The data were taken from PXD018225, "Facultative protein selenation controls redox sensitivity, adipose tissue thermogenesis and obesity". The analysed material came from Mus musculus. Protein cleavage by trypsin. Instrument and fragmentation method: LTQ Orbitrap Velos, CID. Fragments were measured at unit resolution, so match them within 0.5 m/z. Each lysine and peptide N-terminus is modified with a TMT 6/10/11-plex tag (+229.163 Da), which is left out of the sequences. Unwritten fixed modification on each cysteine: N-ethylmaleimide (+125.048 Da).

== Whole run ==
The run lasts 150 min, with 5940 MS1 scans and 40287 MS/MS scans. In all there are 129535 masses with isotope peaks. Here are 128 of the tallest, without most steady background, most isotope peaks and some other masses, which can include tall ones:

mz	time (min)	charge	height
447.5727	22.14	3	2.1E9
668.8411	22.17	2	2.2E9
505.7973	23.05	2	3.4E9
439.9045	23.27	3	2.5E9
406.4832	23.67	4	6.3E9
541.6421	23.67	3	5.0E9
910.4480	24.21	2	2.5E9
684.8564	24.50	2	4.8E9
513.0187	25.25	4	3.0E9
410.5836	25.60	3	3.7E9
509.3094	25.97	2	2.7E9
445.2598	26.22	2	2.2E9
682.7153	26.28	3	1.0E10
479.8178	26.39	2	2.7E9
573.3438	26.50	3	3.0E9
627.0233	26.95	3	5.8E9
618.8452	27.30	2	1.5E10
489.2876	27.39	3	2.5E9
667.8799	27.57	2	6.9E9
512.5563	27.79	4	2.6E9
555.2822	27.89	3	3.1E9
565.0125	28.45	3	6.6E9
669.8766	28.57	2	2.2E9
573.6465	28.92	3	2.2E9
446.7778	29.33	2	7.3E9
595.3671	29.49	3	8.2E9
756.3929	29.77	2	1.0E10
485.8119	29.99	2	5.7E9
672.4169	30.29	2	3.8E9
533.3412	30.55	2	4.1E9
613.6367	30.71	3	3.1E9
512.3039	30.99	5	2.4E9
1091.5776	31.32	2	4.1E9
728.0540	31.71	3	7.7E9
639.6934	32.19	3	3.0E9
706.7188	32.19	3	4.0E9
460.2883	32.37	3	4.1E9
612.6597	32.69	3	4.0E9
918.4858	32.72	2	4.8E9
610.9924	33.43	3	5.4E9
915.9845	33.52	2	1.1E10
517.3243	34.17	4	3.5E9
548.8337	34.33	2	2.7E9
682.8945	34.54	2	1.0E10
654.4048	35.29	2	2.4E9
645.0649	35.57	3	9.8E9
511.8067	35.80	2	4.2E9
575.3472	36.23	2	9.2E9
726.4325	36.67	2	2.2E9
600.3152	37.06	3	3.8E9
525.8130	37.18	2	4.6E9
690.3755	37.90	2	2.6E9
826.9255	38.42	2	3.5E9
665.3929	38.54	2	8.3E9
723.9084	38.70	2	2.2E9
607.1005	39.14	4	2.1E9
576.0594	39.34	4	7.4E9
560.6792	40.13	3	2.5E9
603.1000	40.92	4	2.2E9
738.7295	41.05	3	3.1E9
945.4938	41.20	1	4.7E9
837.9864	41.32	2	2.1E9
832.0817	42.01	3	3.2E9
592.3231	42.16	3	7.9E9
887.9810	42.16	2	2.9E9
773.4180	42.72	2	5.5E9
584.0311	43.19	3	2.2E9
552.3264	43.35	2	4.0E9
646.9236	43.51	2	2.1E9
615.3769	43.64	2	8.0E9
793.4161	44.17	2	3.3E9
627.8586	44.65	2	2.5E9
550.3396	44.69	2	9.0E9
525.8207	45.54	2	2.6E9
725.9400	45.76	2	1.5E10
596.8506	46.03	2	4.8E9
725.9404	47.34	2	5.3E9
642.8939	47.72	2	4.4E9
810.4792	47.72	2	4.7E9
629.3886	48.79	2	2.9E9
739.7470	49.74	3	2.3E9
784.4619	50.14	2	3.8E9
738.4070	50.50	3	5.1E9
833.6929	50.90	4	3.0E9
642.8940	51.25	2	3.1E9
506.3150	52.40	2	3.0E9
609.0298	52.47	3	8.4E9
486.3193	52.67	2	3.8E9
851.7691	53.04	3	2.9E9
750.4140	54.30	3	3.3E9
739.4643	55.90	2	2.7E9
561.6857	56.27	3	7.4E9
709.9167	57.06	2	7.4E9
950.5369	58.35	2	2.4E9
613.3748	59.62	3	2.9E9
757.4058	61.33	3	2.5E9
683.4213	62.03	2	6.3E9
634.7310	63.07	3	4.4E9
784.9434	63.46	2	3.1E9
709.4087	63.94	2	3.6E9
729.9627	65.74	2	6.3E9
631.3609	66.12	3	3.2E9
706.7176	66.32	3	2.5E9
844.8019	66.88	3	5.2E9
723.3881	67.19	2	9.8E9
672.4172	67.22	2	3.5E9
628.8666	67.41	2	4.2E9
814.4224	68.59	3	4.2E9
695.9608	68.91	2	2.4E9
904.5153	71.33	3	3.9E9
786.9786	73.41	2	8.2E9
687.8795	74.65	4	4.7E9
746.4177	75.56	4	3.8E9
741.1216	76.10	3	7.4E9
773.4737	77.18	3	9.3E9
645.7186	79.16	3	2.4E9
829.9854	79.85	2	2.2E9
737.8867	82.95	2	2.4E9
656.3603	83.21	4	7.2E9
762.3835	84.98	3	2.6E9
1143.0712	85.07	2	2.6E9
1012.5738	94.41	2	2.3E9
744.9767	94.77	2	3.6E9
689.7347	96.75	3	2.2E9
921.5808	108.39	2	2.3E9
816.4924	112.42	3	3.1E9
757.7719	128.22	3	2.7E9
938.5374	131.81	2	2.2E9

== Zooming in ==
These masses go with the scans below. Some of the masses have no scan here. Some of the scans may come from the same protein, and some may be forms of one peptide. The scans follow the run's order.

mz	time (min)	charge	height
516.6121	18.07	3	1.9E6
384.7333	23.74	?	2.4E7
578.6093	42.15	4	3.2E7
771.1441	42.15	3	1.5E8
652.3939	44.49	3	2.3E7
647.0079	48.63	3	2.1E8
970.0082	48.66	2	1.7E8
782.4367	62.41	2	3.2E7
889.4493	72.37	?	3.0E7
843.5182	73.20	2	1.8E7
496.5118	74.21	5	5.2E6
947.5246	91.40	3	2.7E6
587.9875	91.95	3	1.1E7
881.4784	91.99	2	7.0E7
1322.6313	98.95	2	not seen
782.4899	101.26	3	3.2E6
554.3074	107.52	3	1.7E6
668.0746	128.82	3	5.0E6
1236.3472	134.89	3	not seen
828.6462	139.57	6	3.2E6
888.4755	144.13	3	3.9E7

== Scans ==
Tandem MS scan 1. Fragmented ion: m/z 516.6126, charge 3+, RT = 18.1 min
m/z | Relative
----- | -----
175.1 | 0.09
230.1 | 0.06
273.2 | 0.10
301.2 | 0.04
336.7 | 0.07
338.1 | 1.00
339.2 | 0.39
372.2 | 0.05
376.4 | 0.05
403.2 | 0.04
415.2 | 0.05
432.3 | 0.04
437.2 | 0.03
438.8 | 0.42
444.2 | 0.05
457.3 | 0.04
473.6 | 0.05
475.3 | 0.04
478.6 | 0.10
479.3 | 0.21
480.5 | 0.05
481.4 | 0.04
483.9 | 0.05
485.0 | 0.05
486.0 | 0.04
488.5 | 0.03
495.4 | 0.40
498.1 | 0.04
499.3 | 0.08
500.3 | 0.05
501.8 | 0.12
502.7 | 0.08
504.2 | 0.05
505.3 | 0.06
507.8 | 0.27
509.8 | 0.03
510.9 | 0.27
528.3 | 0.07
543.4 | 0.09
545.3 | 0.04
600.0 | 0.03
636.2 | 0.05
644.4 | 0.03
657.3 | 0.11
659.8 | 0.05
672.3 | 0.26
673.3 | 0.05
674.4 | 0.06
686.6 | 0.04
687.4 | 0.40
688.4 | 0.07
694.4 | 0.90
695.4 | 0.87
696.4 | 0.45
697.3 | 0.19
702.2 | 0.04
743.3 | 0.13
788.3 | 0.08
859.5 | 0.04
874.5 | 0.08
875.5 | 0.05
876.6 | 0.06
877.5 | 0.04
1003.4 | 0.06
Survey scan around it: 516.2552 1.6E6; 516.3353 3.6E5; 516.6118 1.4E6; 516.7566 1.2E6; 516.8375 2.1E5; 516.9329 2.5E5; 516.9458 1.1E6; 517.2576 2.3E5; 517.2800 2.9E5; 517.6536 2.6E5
Hits:
1) ANQEAMETLRR 99%
Peak labels:
175.1  y1 +R
444.2  y3 +LR
545.3  y4 +T
674.4  y5 +E
338.1  y5++
403.2  y6++ +M
876.6  y7 +A
438.8  y7++
301.2  b1 +A
415.2  b2 +N
543.4  b3 +Q
672.3  b4 +E
743.3  b5 +A
372.2  b5++
874.5  b6 +M
1003.4  b7 +E
687.4  b10++ +TLR
528.3  y4-NH3
657.3  y5-NH3
644.4  a4
273.2  a1 or y4++
510.9  precursor-H2O+++
673.3  b4 isotope
875.5  b6 isotope

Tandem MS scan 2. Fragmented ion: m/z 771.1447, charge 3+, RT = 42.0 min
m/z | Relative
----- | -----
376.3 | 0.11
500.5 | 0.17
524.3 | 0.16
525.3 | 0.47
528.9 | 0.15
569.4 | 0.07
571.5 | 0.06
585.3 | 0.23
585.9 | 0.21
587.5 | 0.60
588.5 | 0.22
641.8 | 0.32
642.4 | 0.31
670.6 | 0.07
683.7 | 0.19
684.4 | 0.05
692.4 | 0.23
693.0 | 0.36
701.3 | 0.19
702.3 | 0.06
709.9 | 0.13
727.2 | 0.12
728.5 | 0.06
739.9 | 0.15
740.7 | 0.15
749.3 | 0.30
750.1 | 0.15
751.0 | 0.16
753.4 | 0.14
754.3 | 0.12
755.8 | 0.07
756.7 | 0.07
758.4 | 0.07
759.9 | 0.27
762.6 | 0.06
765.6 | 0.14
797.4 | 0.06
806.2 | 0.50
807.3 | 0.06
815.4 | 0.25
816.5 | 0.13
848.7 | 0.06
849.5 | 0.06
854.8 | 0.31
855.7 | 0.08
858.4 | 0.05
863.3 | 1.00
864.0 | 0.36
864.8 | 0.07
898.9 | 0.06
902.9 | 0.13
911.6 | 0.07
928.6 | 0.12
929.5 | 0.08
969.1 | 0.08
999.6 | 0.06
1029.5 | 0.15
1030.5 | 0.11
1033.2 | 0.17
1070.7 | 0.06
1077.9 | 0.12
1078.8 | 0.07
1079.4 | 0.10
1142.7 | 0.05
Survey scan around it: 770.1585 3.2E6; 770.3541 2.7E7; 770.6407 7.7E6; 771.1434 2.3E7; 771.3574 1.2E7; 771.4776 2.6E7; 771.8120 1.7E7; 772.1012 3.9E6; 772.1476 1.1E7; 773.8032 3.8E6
Hits:
1) KQNGIGILTLNNPNK 99%
Peak labels:
376.3  y1 +K
701.3  y4 +NPN
815.4  y5 +N
928.6  y6 +L
1029.5  y7 +T
1142.7  y8 +L
999.6  b5
500.5  b5++
528.9  b6++ +G
585.3  b7++ +I
641.8  b8++ +L
692.4  b9++ +T
749.3  b10++ +L
806.2  b11++ +N
569.4  y3-H2O
684.4  y4-NH3
587.5  y3 or b1
863.3  b12++ or y14++
702.3  y4 isotope
816.5  y5 isotope
929.5  y6 isotope
1030.5  y7 isotope

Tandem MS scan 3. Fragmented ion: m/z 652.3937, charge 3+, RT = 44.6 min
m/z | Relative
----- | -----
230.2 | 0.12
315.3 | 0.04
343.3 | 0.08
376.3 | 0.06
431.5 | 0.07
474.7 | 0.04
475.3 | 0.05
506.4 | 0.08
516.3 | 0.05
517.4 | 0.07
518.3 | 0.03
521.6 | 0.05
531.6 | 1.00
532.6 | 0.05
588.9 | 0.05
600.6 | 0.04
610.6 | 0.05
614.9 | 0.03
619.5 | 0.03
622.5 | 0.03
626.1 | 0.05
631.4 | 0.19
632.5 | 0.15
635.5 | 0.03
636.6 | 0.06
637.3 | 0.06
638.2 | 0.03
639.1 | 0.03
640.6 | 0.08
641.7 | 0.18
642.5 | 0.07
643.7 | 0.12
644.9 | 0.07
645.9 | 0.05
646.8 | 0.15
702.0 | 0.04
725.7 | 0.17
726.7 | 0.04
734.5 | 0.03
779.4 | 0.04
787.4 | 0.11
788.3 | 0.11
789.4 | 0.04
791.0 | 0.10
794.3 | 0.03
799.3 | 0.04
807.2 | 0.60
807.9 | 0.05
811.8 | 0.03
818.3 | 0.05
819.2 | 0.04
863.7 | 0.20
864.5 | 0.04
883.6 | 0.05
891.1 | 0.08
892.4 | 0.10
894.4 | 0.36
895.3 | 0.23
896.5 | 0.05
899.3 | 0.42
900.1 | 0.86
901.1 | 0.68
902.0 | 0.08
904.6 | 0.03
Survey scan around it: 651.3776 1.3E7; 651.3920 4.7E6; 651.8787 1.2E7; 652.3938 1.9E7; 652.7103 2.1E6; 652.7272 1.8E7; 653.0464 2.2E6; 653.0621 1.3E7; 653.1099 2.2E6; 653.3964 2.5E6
Hits:
1) IYWSDLSQKK 99%
Peak labels:
376.3  y1 +K
531.6  y5++
588.9  y6++ +D
725.7  y8++ +WS
807.2  y9++ +Y
343.3  b1 +I
506.4  b2 +Y
779.4  b4 +WS
894.4  b5 +D
315.3  a1
646.8  precursor-H2O+++
895.3  b5 isotope

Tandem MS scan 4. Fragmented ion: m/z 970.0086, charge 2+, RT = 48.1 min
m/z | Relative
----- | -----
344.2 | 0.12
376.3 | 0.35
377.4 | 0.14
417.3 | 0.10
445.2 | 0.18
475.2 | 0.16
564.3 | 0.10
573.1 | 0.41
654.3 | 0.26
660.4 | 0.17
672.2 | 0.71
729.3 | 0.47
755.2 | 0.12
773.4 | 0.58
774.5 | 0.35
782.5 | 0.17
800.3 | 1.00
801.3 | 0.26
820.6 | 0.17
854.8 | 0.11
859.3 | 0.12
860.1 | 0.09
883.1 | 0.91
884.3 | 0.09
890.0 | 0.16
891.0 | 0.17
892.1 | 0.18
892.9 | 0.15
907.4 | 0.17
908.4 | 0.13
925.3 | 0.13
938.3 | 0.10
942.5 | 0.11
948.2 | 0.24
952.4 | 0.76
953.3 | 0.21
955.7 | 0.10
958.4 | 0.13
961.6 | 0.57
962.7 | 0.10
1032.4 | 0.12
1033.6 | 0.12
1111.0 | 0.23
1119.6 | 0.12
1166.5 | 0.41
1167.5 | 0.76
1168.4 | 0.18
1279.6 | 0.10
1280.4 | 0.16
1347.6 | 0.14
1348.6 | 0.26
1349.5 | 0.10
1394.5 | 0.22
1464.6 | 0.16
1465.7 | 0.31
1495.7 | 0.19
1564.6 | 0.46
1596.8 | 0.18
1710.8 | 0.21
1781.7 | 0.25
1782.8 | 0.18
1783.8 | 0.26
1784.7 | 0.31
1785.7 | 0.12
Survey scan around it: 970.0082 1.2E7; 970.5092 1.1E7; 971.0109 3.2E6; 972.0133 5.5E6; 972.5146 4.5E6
Hits:
1) NTFCSGSDLNAVK 99%
Peak labels:
376.3  y1 +K
475.2  y2 +V
660.4  y4 +NA
773.4  y5 +L
1032.4  y8 +GSD
1119.6  y9 +S
1347.6  y10 +C
344.2  b1 +N
445.2  b2 +T
907.4  b5 +FCS
1166.5  b8 +GSD
1279.6  b9 +L
1464.6  b11 +NA
417.3  a2
564.3  a3
774.5  y5 isotope

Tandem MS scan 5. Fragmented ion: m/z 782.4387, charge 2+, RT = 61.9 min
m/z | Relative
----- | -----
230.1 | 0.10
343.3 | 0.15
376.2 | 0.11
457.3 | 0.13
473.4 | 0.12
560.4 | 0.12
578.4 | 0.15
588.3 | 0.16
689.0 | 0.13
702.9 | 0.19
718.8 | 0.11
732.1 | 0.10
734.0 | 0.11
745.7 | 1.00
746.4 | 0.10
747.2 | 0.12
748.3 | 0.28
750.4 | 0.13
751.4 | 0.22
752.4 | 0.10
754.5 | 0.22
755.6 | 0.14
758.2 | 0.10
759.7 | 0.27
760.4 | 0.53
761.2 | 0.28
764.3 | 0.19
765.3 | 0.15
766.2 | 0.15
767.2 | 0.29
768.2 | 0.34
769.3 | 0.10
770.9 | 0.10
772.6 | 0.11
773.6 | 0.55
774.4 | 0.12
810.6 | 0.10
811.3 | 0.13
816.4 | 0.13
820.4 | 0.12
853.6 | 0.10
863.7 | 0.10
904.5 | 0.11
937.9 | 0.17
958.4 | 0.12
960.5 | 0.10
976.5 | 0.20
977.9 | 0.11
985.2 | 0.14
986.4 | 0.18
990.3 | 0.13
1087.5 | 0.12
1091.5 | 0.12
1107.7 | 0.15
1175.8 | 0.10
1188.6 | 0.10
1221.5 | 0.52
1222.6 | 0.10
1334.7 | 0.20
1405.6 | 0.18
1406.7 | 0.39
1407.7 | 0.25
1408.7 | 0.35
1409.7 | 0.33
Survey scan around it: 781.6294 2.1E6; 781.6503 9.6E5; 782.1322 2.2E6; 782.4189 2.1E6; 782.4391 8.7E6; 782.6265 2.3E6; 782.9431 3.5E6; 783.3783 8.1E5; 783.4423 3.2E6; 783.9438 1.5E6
Hits:
1) INMCGLTTK 99%
Peak labels:
376.2  y1 +K
578.4  y3 +TT
748.3  y5 +GL
976.5  y6 +C
1107.7  y7 +M
1221.5  y8 +N
343.3  b1 +I
457.3  b2 +N
588.3  b3 +M
816.4  b4 +C
986.4  b6 +GL
1087.5  b7 +T
1188.6  b8 +T
560.4  a3 or y3-H2O
773.6  precursor-H2O++
1222.6  y8 isotope

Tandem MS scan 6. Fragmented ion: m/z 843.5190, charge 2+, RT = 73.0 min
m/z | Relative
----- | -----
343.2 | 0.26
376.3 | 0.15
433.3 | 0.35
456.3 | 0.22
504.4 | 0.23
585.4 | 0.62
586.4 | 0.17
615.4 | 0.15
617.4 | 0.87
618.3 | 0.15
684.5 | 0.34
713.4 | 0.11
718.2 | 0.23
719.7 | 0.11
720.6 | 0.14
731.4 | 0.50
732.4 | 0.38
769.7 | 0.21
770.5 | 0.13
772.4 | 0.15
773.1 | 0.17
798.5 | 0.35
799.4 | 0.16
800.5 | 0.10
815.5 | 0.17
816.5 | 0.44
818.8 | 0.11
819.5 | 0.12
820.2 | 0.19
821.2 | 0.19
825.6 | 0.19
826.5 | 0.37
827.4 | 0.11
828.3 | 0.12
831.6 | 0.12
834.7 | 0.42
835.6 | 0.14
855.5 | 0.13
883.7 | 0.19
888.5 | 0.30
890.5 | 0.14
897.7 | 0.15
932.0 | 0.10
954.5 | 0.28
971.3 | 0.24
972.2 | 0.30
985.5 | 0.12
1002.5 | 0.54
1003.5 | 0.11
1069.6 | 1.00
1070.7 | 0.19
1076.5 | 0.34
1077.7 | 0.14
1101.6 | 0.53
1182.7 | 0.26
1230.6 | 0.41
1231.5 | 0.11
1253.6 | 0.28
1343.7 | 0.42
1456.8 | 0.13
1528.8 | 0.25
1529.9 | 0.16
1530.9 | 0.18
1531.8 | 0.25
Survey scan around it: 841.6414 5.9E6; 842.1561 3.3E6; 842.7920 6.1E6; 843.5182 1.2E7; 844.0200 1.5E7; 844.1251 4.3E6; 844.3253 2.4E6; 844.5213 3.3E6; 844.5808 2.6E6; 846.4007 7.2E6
Hits:
1) LIEVNGVDLAGK 99%
Peak labels:
376.3  y1 +K
433.3  y2 +G
504.4  y3 +A
617.4  y4 +L
732.4  y5 +D
831.6  y6 +V
888.5  y7 +G
1002.5  y8 +N
1101.6  y9 +V
1230.6  y10 +E
1343.7  y11 +I
343.2  b1 +L
456.3  b2 +I
585.4  b3 +E
684.5  b4 +V
798.5  b5 +N
855.5  b6 +G
954.5  b7 +V
1069.6  b8 +D
1182.7  b9 +L
1253.6  b10 +A
985.5  y8-NH3
834.7  precursor-H2O++
586.4  b3 isotope
618.3  y4 isotope
799.4  b5 isotope
1003.5  y8 isotope
1070.7  b8 isotope
1231.5  y10 isotope

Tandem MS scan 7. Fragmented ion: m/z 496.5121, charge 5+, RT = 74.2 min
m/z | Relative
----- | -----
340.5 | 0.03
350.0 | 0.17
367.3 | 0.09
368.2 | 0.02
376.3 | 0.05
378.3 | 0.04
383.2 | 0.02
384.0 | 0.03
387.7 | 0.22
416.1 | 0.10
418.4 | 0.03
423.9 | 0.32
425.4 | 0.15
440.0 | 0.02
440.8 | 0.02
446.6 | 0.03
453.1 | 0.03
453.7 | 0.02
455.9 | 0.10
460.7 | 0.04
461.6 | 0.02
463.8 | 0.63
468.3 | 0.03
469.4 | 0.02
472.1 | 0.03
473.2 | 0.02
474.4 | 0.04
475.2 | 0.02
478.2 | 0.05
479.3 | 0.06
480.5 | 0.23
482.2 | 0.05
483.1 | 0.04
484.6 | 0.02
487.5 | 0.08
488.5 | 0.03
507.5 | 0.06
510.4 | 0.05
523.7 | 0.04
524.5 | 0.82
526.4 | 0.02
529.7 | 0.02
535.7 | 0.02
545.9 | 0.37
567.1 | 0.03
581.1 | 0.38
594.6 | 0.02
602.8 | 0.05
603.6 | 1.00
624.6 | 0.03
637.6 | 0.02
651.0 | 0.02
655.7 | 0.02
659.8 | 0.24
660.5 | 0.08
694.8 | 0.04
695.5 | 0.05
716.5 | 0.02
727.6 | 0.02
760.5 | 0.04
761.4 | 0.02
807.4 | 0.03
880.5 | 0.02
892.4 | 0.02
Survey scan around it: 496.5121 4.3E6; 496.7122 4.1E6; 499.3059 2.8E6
Hits:
1) RQPEAVHLLDMILKK 99%
Peak labels:
376.3  y1 +K
367.3  y2++ +K
423.9  y3++ +L
480.5  y4++ +I
545.9  y5++ +M
603.6  y6++ +D
659.8  y7++ +L
455.9  b6++
524.5  b7++ +H
350.0  b7+++
581.1  b8++ +L
387.7  b8+++
425.4  b9+++ +L
463.8  b10+++ +D
760.5  b11++ +M

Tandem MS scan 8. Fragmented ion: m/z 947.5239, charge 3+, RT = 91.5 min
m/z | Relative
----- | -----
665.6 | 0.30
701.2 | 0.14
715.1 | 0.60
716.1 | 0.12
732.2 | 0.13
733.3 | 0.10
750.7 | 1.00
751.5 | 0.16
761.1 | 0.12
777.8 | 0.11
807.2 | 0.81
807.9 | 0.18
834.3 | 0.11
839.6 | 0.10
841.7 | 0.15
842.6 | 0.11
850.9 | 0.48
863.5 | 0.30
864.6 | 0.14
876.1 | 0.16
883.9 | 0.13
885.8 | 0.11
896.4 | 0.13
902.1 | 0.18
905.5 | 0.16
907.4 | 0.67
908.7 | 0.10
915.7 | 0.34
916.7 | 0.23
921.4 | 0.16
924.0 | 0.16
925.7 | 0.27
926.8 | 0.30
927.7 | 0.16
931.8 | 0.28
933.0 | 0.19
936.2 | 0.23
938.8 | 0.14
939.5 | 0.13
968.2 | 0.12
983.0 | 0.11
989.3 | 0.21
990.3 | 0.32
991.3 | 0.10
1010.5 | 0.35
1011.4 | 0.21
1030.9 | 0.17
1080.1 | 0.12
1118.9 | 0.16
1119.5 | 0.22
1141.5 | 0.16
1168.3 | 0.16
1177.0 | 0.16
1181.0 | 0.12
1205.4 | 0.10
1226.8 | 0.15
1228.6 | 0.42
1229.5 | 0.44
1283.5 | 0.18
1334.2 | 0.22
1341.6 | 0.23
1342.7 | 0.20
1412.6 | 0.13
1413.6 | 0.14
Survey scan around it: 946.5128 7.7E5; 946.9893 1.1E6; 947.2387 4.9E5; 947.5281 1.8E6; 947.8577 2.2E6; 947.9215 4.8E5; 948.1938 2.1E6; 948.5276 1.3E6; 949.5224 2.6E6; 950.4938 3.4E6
Hits:
1) KALSTPESGVALSMFMQNTLTR 99%
Peak labels:
863.5  y7
1010.5  y8 +F
1141.5  y9 +M
1228.6  y10 +S
1341.6  y11 +L
1412.6  y12 +A
665.6  b9++
715.1  b10++ +V
750.7  b11++ +A
807.2  b12++ +L
850.9  b13++ +S
915.7  b14++ +M
1226.8  b19++
1283.5  b20++ +L
864.6  y7 isotope
1011.4  y8 isotope
1342.7  y11 isotope
1413.6  y12 isotope

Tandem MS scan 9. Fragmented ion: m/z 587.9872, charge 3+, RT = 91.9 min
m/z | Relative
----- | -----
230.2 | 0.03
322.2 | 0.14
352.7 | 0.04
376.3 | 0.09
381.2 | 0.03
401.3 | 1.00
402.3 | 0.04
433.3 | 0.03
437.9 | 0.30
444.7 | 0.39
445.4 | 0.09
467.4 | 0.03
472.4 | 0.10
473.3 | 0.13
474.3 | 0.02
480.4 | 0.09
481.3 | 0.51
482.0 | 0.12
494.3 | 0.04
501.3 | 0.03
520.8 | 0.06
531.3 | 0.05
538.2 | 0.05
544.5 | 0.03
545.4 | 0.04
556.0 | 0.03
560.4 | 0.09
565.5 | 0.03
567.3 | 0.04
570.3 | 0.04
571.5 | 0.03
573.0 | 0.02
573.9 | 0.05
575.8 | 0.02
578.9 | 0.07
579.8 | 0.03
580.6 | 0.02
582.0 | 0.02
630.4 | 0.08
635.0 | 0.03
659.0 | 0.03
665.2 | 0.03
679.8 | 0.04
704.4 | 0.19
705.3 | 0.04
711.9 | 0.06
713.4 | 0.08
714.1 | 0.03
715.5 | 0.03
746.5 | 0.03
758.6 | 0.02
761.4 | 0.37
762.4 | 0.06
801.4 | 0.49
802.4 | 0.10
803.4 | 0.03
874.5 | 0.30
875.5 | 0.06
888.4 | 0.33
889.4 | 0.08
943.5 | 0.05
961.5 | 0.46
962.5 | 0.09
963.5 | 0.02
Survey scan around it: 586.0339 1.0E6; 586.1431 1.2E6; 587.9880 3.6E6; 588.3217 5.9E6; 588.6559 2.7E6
Hits:
1) LTADMISPPLGDFR 99%
Peak labels:
322.2  y2 +FR
494.3  y4 +GD
704.4  y6 +PL
801.4  y7 +P
401.3  y7++
888.4  y8 +S
444.7  y8++
501.3  y9++ +I
630.4  b4
761.4  b5 +M
874.5  b6 +I
437.9  b6++
961.5  b7 +S
481.3  b7++
943.5  b7-H2O
472.4  b7-H2O++
705.3  y6 isotope
762.4  b5 isotope
802.4  y7 isotope
875.5  b6 isotope
889.4  y8 isotope
962.5  b7 isotope

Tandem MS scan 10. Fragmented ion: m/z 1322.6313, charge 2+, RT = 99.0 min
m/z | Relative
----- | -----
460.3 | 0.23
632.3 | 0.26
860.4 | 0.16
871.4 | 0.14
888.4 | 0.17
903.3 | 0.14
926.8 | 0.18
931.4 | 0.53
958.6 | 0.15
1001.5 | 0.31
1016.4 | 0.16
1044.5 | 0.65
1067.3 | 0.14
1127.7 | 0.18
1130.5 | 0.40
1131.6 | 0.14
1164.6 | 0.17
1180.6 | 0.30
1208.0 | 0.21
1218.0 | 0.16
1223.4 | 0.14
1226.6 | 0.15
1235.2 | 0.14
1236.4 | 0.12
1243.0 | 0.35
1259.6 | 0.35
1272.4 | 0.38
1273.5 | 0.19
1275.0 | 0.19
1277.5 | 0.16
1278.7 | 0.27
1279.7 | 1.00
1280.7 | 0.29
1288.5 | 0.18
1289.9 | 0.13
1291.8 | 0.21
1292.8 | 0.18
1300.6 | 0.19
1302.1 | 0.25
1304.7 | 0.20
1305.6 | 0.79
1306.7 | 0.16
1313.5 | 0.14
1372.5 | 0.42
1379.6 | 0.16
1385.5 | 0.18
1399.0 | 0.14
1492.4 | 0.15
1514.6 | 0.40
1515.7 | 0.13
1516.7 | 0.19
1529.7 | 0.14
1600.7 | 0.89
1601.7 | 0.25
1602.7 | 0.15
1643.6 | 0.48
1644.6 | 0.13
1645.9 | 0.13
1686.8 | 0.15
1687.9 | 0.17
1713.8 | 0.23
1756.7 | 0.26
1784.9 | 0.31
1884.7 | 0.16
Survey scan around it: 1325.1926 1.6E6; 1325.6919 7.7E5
Hits:
1) DTGECAICLEELQQGDTIAR 99%
Peak labels:
460.3  y4
888.4  y8
1001.5  y9 +L
1130.5  y10 +E
1259.6  y11 +E
1372.5  y12 +L
1600.7  y13 +C
1713.8  y14 +I
1784.9  y15 +A
860.4  b5
931.4  b6 +A
1044.5  b7 +I
1272.4  b8 +C
1385.5  b9 +L
1514.6  b10 +E
1643.6  b11 +E
1756.7  b12 +L
1884.7  b13 +Q
871.4  y8-NH3
903.3  a6
1016.4  a7
632.3  y6 or b4
1313.5  precursor-H2O++
1131.6  y10 isotope
1273.5  b8 isotope
1515.7  b10 isotope
1601.7  y13 isotope
1644.6  b11 isotope

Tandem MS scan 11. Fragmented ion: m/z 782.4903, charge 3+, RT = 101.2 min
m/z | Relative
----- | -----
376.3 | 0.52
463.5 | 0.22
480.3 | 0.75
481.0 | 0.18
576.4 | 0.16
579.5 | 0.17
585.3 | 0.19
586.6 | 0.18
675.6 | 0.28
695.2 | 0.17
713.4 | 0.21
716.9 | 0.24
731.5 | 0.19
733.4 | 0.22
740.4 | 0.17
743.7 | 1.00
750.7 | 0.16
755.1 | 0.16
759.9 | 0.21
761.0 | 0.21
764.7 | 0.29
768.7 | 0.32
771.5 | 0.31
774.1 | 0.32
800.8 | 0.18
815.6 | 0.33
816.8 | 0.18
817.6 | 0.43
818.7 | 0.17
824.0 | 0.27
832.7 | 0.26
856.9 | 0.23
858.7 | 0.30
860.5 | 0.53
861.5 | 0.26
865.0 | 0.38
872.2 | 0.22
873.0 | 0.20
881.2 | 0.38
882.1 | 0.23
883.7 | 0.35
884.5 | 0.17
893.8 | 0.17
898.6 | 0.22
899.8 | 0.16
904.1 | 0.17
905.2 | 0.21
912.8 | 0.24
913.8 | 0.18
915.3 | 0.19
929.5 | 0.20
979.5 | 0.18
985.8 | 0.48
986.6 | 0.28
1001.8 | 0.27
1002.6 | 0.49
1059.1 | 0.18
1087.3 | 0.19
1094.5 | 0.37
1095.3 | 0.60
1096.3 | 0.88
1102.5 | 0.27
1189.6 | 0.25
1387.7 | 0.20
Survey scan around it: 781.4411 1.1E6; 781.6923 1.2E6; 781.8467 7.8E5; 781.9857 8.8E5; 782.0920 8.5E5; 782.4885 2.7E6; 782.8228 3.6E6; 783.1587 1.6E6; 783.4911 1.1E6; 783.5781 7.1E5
Hits:
1) ILEQFPGGSIDLLKK 99%
Peak labels:
376.3  y1 +K
733.4  y2 +K
480.3  y4++ +LL
695.2  y9++
743.7  y10++ +P
881.2  y12++ +QF
1002.6  y14++ +LE
585.3  b3 +ILE
713.4  b4 +Q
860.5  b5 +F
750.7  b12++
985.8  b14++ +LK
929.5  a6
861.5  b5 isotope

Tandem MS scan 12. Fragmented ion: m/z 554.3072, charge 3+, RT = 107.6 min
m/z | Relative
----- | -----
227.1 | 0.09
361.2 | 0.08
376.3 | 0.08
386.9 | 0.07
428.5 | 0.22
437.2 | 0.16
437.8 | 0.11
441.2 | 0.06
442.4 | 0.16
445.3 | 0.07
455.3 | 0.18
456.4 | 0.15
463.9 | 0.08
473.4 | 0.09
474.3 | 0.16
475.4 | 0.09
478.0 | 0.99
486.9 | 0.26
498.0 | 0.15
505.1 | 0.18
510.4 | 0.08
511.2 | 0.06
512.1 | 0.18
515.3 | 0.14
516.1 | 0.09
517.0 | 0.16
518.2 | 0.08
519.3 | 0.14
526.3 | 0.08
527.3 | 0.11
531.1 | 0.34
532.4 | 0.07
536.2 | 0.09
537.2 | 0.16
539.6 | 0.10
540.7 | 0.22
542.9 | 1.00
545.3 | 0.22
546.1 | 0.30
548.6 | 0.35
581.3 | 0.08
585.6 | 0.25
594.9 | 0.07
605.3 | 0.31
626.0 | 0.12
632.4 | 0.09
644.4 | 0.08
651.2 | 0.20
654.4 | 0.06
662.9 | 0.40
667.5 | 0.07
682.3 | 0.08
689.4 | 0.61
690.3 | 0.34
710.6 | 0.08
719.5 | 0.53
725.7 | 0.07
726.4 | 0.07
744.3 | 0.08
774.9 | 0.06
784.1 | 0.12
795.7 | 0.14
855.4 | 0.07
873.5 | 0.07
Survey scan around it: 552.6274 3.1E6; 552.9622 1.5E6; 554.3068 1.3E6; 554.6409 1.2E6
Hits:
1) DIWQTVGSALWR 90%
Peak labels:
361.2  y2 +WR
474.3  y3 +L
545.3  y4 +A
632.4  y5 +S
689.4  y6 +G
445.3  y8++ +TV
644.4  b3 +DIW
873.5  b5 +QT
486.9  b6++ +V
515.3  b7++ +G
651.2  b10++ +SAL
527.3  y4-H2O
855.4  b5-H2O
478.0  b6-H2O++
548.6  precursor-H2O+++
690.3  y6 isotope

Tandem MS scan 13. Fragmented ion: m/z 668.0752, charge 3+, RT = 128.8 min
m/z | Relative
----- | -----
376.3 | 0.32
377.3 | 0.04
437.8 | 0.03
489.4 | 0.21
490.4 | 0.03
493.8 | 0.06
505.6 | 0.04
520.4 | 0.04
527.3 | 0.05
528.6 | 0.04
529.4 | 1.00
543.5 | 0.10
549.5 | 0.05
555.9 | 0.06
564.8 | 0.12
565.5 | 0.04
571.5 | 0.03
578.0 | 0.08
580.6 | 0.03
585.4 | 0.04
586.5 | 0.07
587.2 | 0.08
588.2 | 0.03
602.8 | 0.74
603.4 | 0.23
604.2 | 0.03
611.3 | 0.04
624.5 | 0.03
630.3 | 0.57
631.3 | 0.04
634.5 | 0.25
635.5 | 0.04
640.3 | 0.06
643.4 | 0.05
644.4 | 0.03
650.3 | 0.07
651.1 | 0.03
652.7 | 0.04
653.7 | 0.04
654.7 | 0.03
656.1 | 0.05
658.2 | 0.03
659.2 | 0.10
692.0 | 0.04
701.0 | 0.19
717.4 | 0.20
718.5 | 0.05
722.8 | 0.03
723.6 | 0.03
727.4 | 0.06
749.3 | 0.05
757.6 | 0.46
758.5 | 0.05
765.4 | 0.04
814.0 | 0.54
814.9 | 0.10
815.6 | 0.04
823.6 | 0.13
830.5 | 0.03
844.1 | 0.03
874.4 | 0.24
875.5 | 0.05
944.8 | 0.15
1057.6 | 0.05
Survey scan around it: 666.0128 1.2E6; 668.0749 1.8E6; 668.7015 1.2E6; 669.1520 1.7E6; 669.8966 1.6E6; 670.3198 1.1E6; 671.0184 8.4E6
Hits:
1) ILE[Methyl]QFPGGSIDLLK 80%
Peak labels:
376.3  y1 +K
489.4  y2 +L
717.4  y4 +DL
564.8  y9++
727.4  b4
874.4  b5 +F
543.5  b8++ +PGG
587.2  b9++ +S
643.4  b10++ +I
701.0  b11++ +D
757.6  b12++ +L
814.0  b13++ +L
585.4  y3-NH3
578.0  b9-H2O++
634.5  b10-H2O++
571.5  a3
377.3  y1 isotope
490.4  y2 isotope
718.5  y4 isotope
875.5  b5 isotope

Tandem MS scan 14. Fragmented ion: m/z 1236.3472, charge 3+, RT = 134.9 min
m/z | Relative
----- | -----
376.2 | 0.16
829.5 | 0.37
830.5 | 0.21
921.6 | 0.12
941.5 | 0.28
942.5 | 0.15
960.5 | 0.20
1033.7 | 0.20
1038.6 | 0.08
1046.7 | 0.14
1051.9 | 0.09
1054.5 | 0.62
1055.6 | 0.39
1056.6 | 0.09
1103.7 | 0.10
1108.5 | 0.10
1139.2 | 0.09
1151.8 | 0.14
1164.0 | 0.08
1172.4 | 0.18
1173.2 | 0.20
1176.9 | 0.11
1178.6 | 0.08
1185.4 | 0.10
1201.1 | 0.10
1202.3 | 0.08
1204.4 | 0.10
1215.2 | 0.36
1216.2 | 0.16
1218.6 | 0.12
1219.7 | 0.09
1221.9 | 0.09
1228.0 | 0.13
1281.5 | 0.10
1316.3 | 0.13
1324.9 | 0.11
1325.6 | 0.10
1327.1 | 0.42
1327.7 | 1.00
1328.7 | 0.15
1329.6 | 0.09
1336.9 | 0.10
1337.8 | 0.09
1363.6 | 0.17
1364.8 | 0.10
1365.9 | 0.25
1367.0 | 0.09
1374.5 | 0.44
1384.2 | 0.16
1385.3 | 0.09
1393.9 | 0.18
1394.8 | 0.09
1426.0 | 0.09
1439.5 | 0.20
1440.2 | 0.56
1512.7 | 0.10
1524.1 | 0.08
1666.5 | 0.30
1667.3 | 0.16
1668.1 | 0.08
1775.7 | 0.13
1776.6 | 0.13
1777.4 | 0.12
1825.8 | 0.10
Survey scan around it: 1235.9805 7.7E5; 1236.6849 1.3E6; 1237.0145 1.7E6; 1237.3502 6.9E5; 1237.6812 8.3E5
Hits:
1) LQNVEQLPPDEIKELCQSVMPAGIDK 99%
Peak labels:
376.2  y1 +K
829.5  y6
960.5  y7 +M
1051.9  y14++
1108.5  y15++ +I
1327.1  y19++
1384.2  y20++ +L
1512.7  y22++ +EQ
941.5  b6
1054.5  b7 +L
1363.6  b10 +PPD
1046.7  b14++
1281.5  b17++ +LCQ
1324.9  b18++ +S
1374.5  b19++ +V
1440.2  b20++ +M
1524.1  b22++ +PA
1666.5  b25++ +GID
830.5  y6 isotope
1055.6  b7 isotope
1364.8  b10 isotope

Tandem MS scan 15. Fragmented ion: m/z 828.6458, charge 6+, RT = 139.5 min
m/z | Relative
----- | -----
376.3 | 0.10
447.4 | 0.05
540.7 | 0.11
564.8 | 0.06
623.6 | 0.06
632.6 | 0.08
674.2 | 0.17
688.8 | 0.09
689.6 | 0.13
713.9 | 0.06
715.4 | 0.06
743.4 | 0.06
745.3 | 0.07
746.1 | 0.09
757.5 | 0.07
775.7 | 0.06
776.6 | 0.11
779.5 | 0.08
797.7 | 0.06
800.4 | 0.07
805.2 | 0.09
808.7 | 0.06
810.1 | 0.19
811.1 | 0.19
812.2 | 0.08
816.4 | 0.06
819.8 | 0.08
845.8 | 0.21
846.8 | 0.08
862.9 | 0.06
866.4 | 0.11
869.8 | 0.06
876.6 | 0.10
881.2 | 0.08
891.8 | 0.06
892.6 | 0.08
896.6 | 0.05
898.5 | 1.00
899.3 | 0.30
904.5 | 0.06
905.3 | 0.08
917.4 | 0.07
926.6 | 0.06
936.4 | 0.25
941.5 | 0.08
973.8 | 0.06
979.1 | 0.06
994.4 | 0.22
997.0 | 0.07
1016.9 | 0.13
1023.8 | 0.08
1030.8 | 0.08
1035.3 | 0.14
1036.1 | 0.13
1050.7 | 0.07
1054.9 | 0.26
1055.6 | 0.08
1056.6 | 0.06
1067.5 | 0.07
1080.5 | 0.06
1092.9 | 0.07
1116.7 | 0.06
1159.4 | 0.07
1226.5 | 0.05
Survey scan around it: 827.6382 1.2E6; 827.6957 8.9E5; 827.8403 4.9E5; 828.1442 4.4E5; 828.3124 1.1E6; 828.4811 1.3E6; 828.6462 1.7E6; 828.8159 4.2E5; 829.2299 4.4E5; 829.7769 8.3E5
Hits: unidentified

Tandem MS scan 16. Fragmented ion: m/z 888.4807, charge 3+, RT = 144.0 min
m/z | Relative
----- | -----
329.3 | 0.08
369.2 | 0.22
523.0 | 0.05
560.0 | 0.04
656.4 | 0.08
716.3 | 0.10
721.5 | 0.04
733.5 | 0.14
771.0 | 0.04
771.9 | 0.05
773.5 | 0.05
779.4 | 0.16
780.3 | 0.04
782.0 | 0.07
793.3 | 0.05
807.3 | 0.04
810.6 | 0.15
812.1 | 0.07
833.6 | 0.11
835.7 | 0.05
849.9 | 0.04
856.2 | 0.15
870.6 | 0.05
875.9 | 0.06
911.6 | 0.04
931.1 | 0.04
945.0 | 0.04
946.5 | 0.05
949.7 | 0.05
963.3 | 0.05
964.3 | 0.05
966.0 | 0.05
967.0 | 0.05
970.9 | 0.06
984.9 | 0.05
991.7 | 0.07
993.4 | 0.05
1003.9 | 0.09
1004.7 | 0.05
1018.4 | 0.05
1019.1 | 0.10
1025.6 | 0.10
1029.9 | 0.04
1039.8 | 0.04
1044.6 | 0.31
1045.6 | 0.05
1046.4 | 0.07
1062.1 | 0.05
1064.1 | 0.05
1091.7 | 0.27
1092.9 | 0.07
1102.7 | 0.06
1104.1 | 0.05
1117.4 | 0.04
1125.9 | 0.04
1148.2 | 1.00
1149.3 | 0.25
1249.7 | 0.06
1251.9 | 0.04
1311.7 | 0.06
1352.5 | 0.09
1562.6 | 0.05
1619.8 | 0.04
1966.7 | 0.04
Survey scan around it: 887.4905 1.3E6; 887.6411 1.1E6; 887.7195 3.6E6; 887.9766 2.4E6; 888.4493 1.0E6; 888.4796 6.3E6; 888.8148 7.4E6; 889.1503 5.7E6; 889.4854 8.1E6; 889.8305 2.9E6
Hits:
1) VPPPLPDVPGICMVDPEALPPR 90%
Peak labels:
369.2  y3 +PPR
779.4  y7
993.4  y9 +VD
1352.5  y11 +CM
1619.8  y14 +PGI
810.6  y14++
966.0  y17++ +PDV
329.3  b1 +V
1044.6  b8
1311.7  b11 +PGI
656.4  b11++
991.7  b16++
1091.7  b18++ +EA
1148.2  b19++ +L
1062.1  y19-H2O++
733.5  b5 or y12++
780.3  y7 isotope
1045.6  b8 isotope

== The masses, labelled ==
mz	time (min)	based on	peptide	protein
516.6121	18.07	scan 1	ANQEAMETLRR	Pard3
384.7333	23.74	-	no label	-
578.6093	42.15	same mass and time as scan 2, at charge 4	KQNGIGILTLNNPNK	Echdc1
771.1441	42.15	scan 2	KQNGIGILTLNNPNK	Echdc1
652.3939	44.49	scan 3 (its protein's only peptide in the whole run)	IYWSDLSQKK	Ldlr (rests on one peptide)
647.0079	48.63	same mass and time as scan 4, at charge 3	NTFCSGSDLNAVK	Echdc1
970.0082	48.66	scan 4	NTFCSGSDLNAVK	Echdc1
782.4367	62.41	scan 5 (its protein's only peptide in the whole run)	INMCGLTTK	Got1 (rests on one peptide)
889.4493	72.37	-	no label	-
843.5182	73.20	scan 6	LIEVNGVDLAGK	Pard3
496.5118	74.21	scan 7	RQPEAVHLLDMILKK	Nup205
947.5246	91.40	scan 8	KALSTPESGVALSMFMQNTLTR	Echdc1
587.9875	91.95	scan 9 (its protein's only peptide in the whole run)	LTADMISPPLGDFR	Cdc42ep1 (rests on one peptide)
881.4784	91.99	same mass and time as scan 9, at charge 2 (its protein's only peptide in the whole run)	LTADMISPPLGDFR	Cdc42ep1 (rests on one peptide)
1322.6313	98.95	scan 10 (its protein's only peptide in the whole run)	DTGECAICLEELQQGDTIAR	Znrf2 (rests on one peptide)
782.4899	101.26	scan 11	ILEQFPGGSIDLLKK	Echdc1
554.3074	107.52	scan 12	DIWQTVGSALWR	Nup205
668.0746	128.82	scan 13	ILE[Methyl]QFPGGSIDLLK (uncertain)	Echdc1, if the peptide is right
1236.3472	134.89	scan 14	LQNVEQLPPDEIKELCQSVMPAGIDK	Nup205
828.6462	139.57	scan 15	no label	-
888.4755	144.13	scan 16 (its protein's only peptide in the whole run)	VPPPLPDVPGICMVDPEALPPR	Map1s (rests on one peptide)

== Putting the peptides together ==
- Scans 1 and 6: 2 peptides of Partitioning defective 3 homolog (Pard3, Q99NH2). These scans cover residues 511-522 and 654-664 of its 1333 residues.
- Scans 2, 4, 8 and 11: 4 peptides of Ethylmalonyl-CoA decarboxylase (Echdc1, Q9D9V3). These scans cover residues 61-89 and 124-157 of its 322 residues. Scan 13 may belong here too.
- Scans 7, 12 and 14: 3 peptides of MKIAA0225 protein (Nup205, Q6ZQG1). These scans cover residues 78-104 and 1900-1925 of its 2067 residues.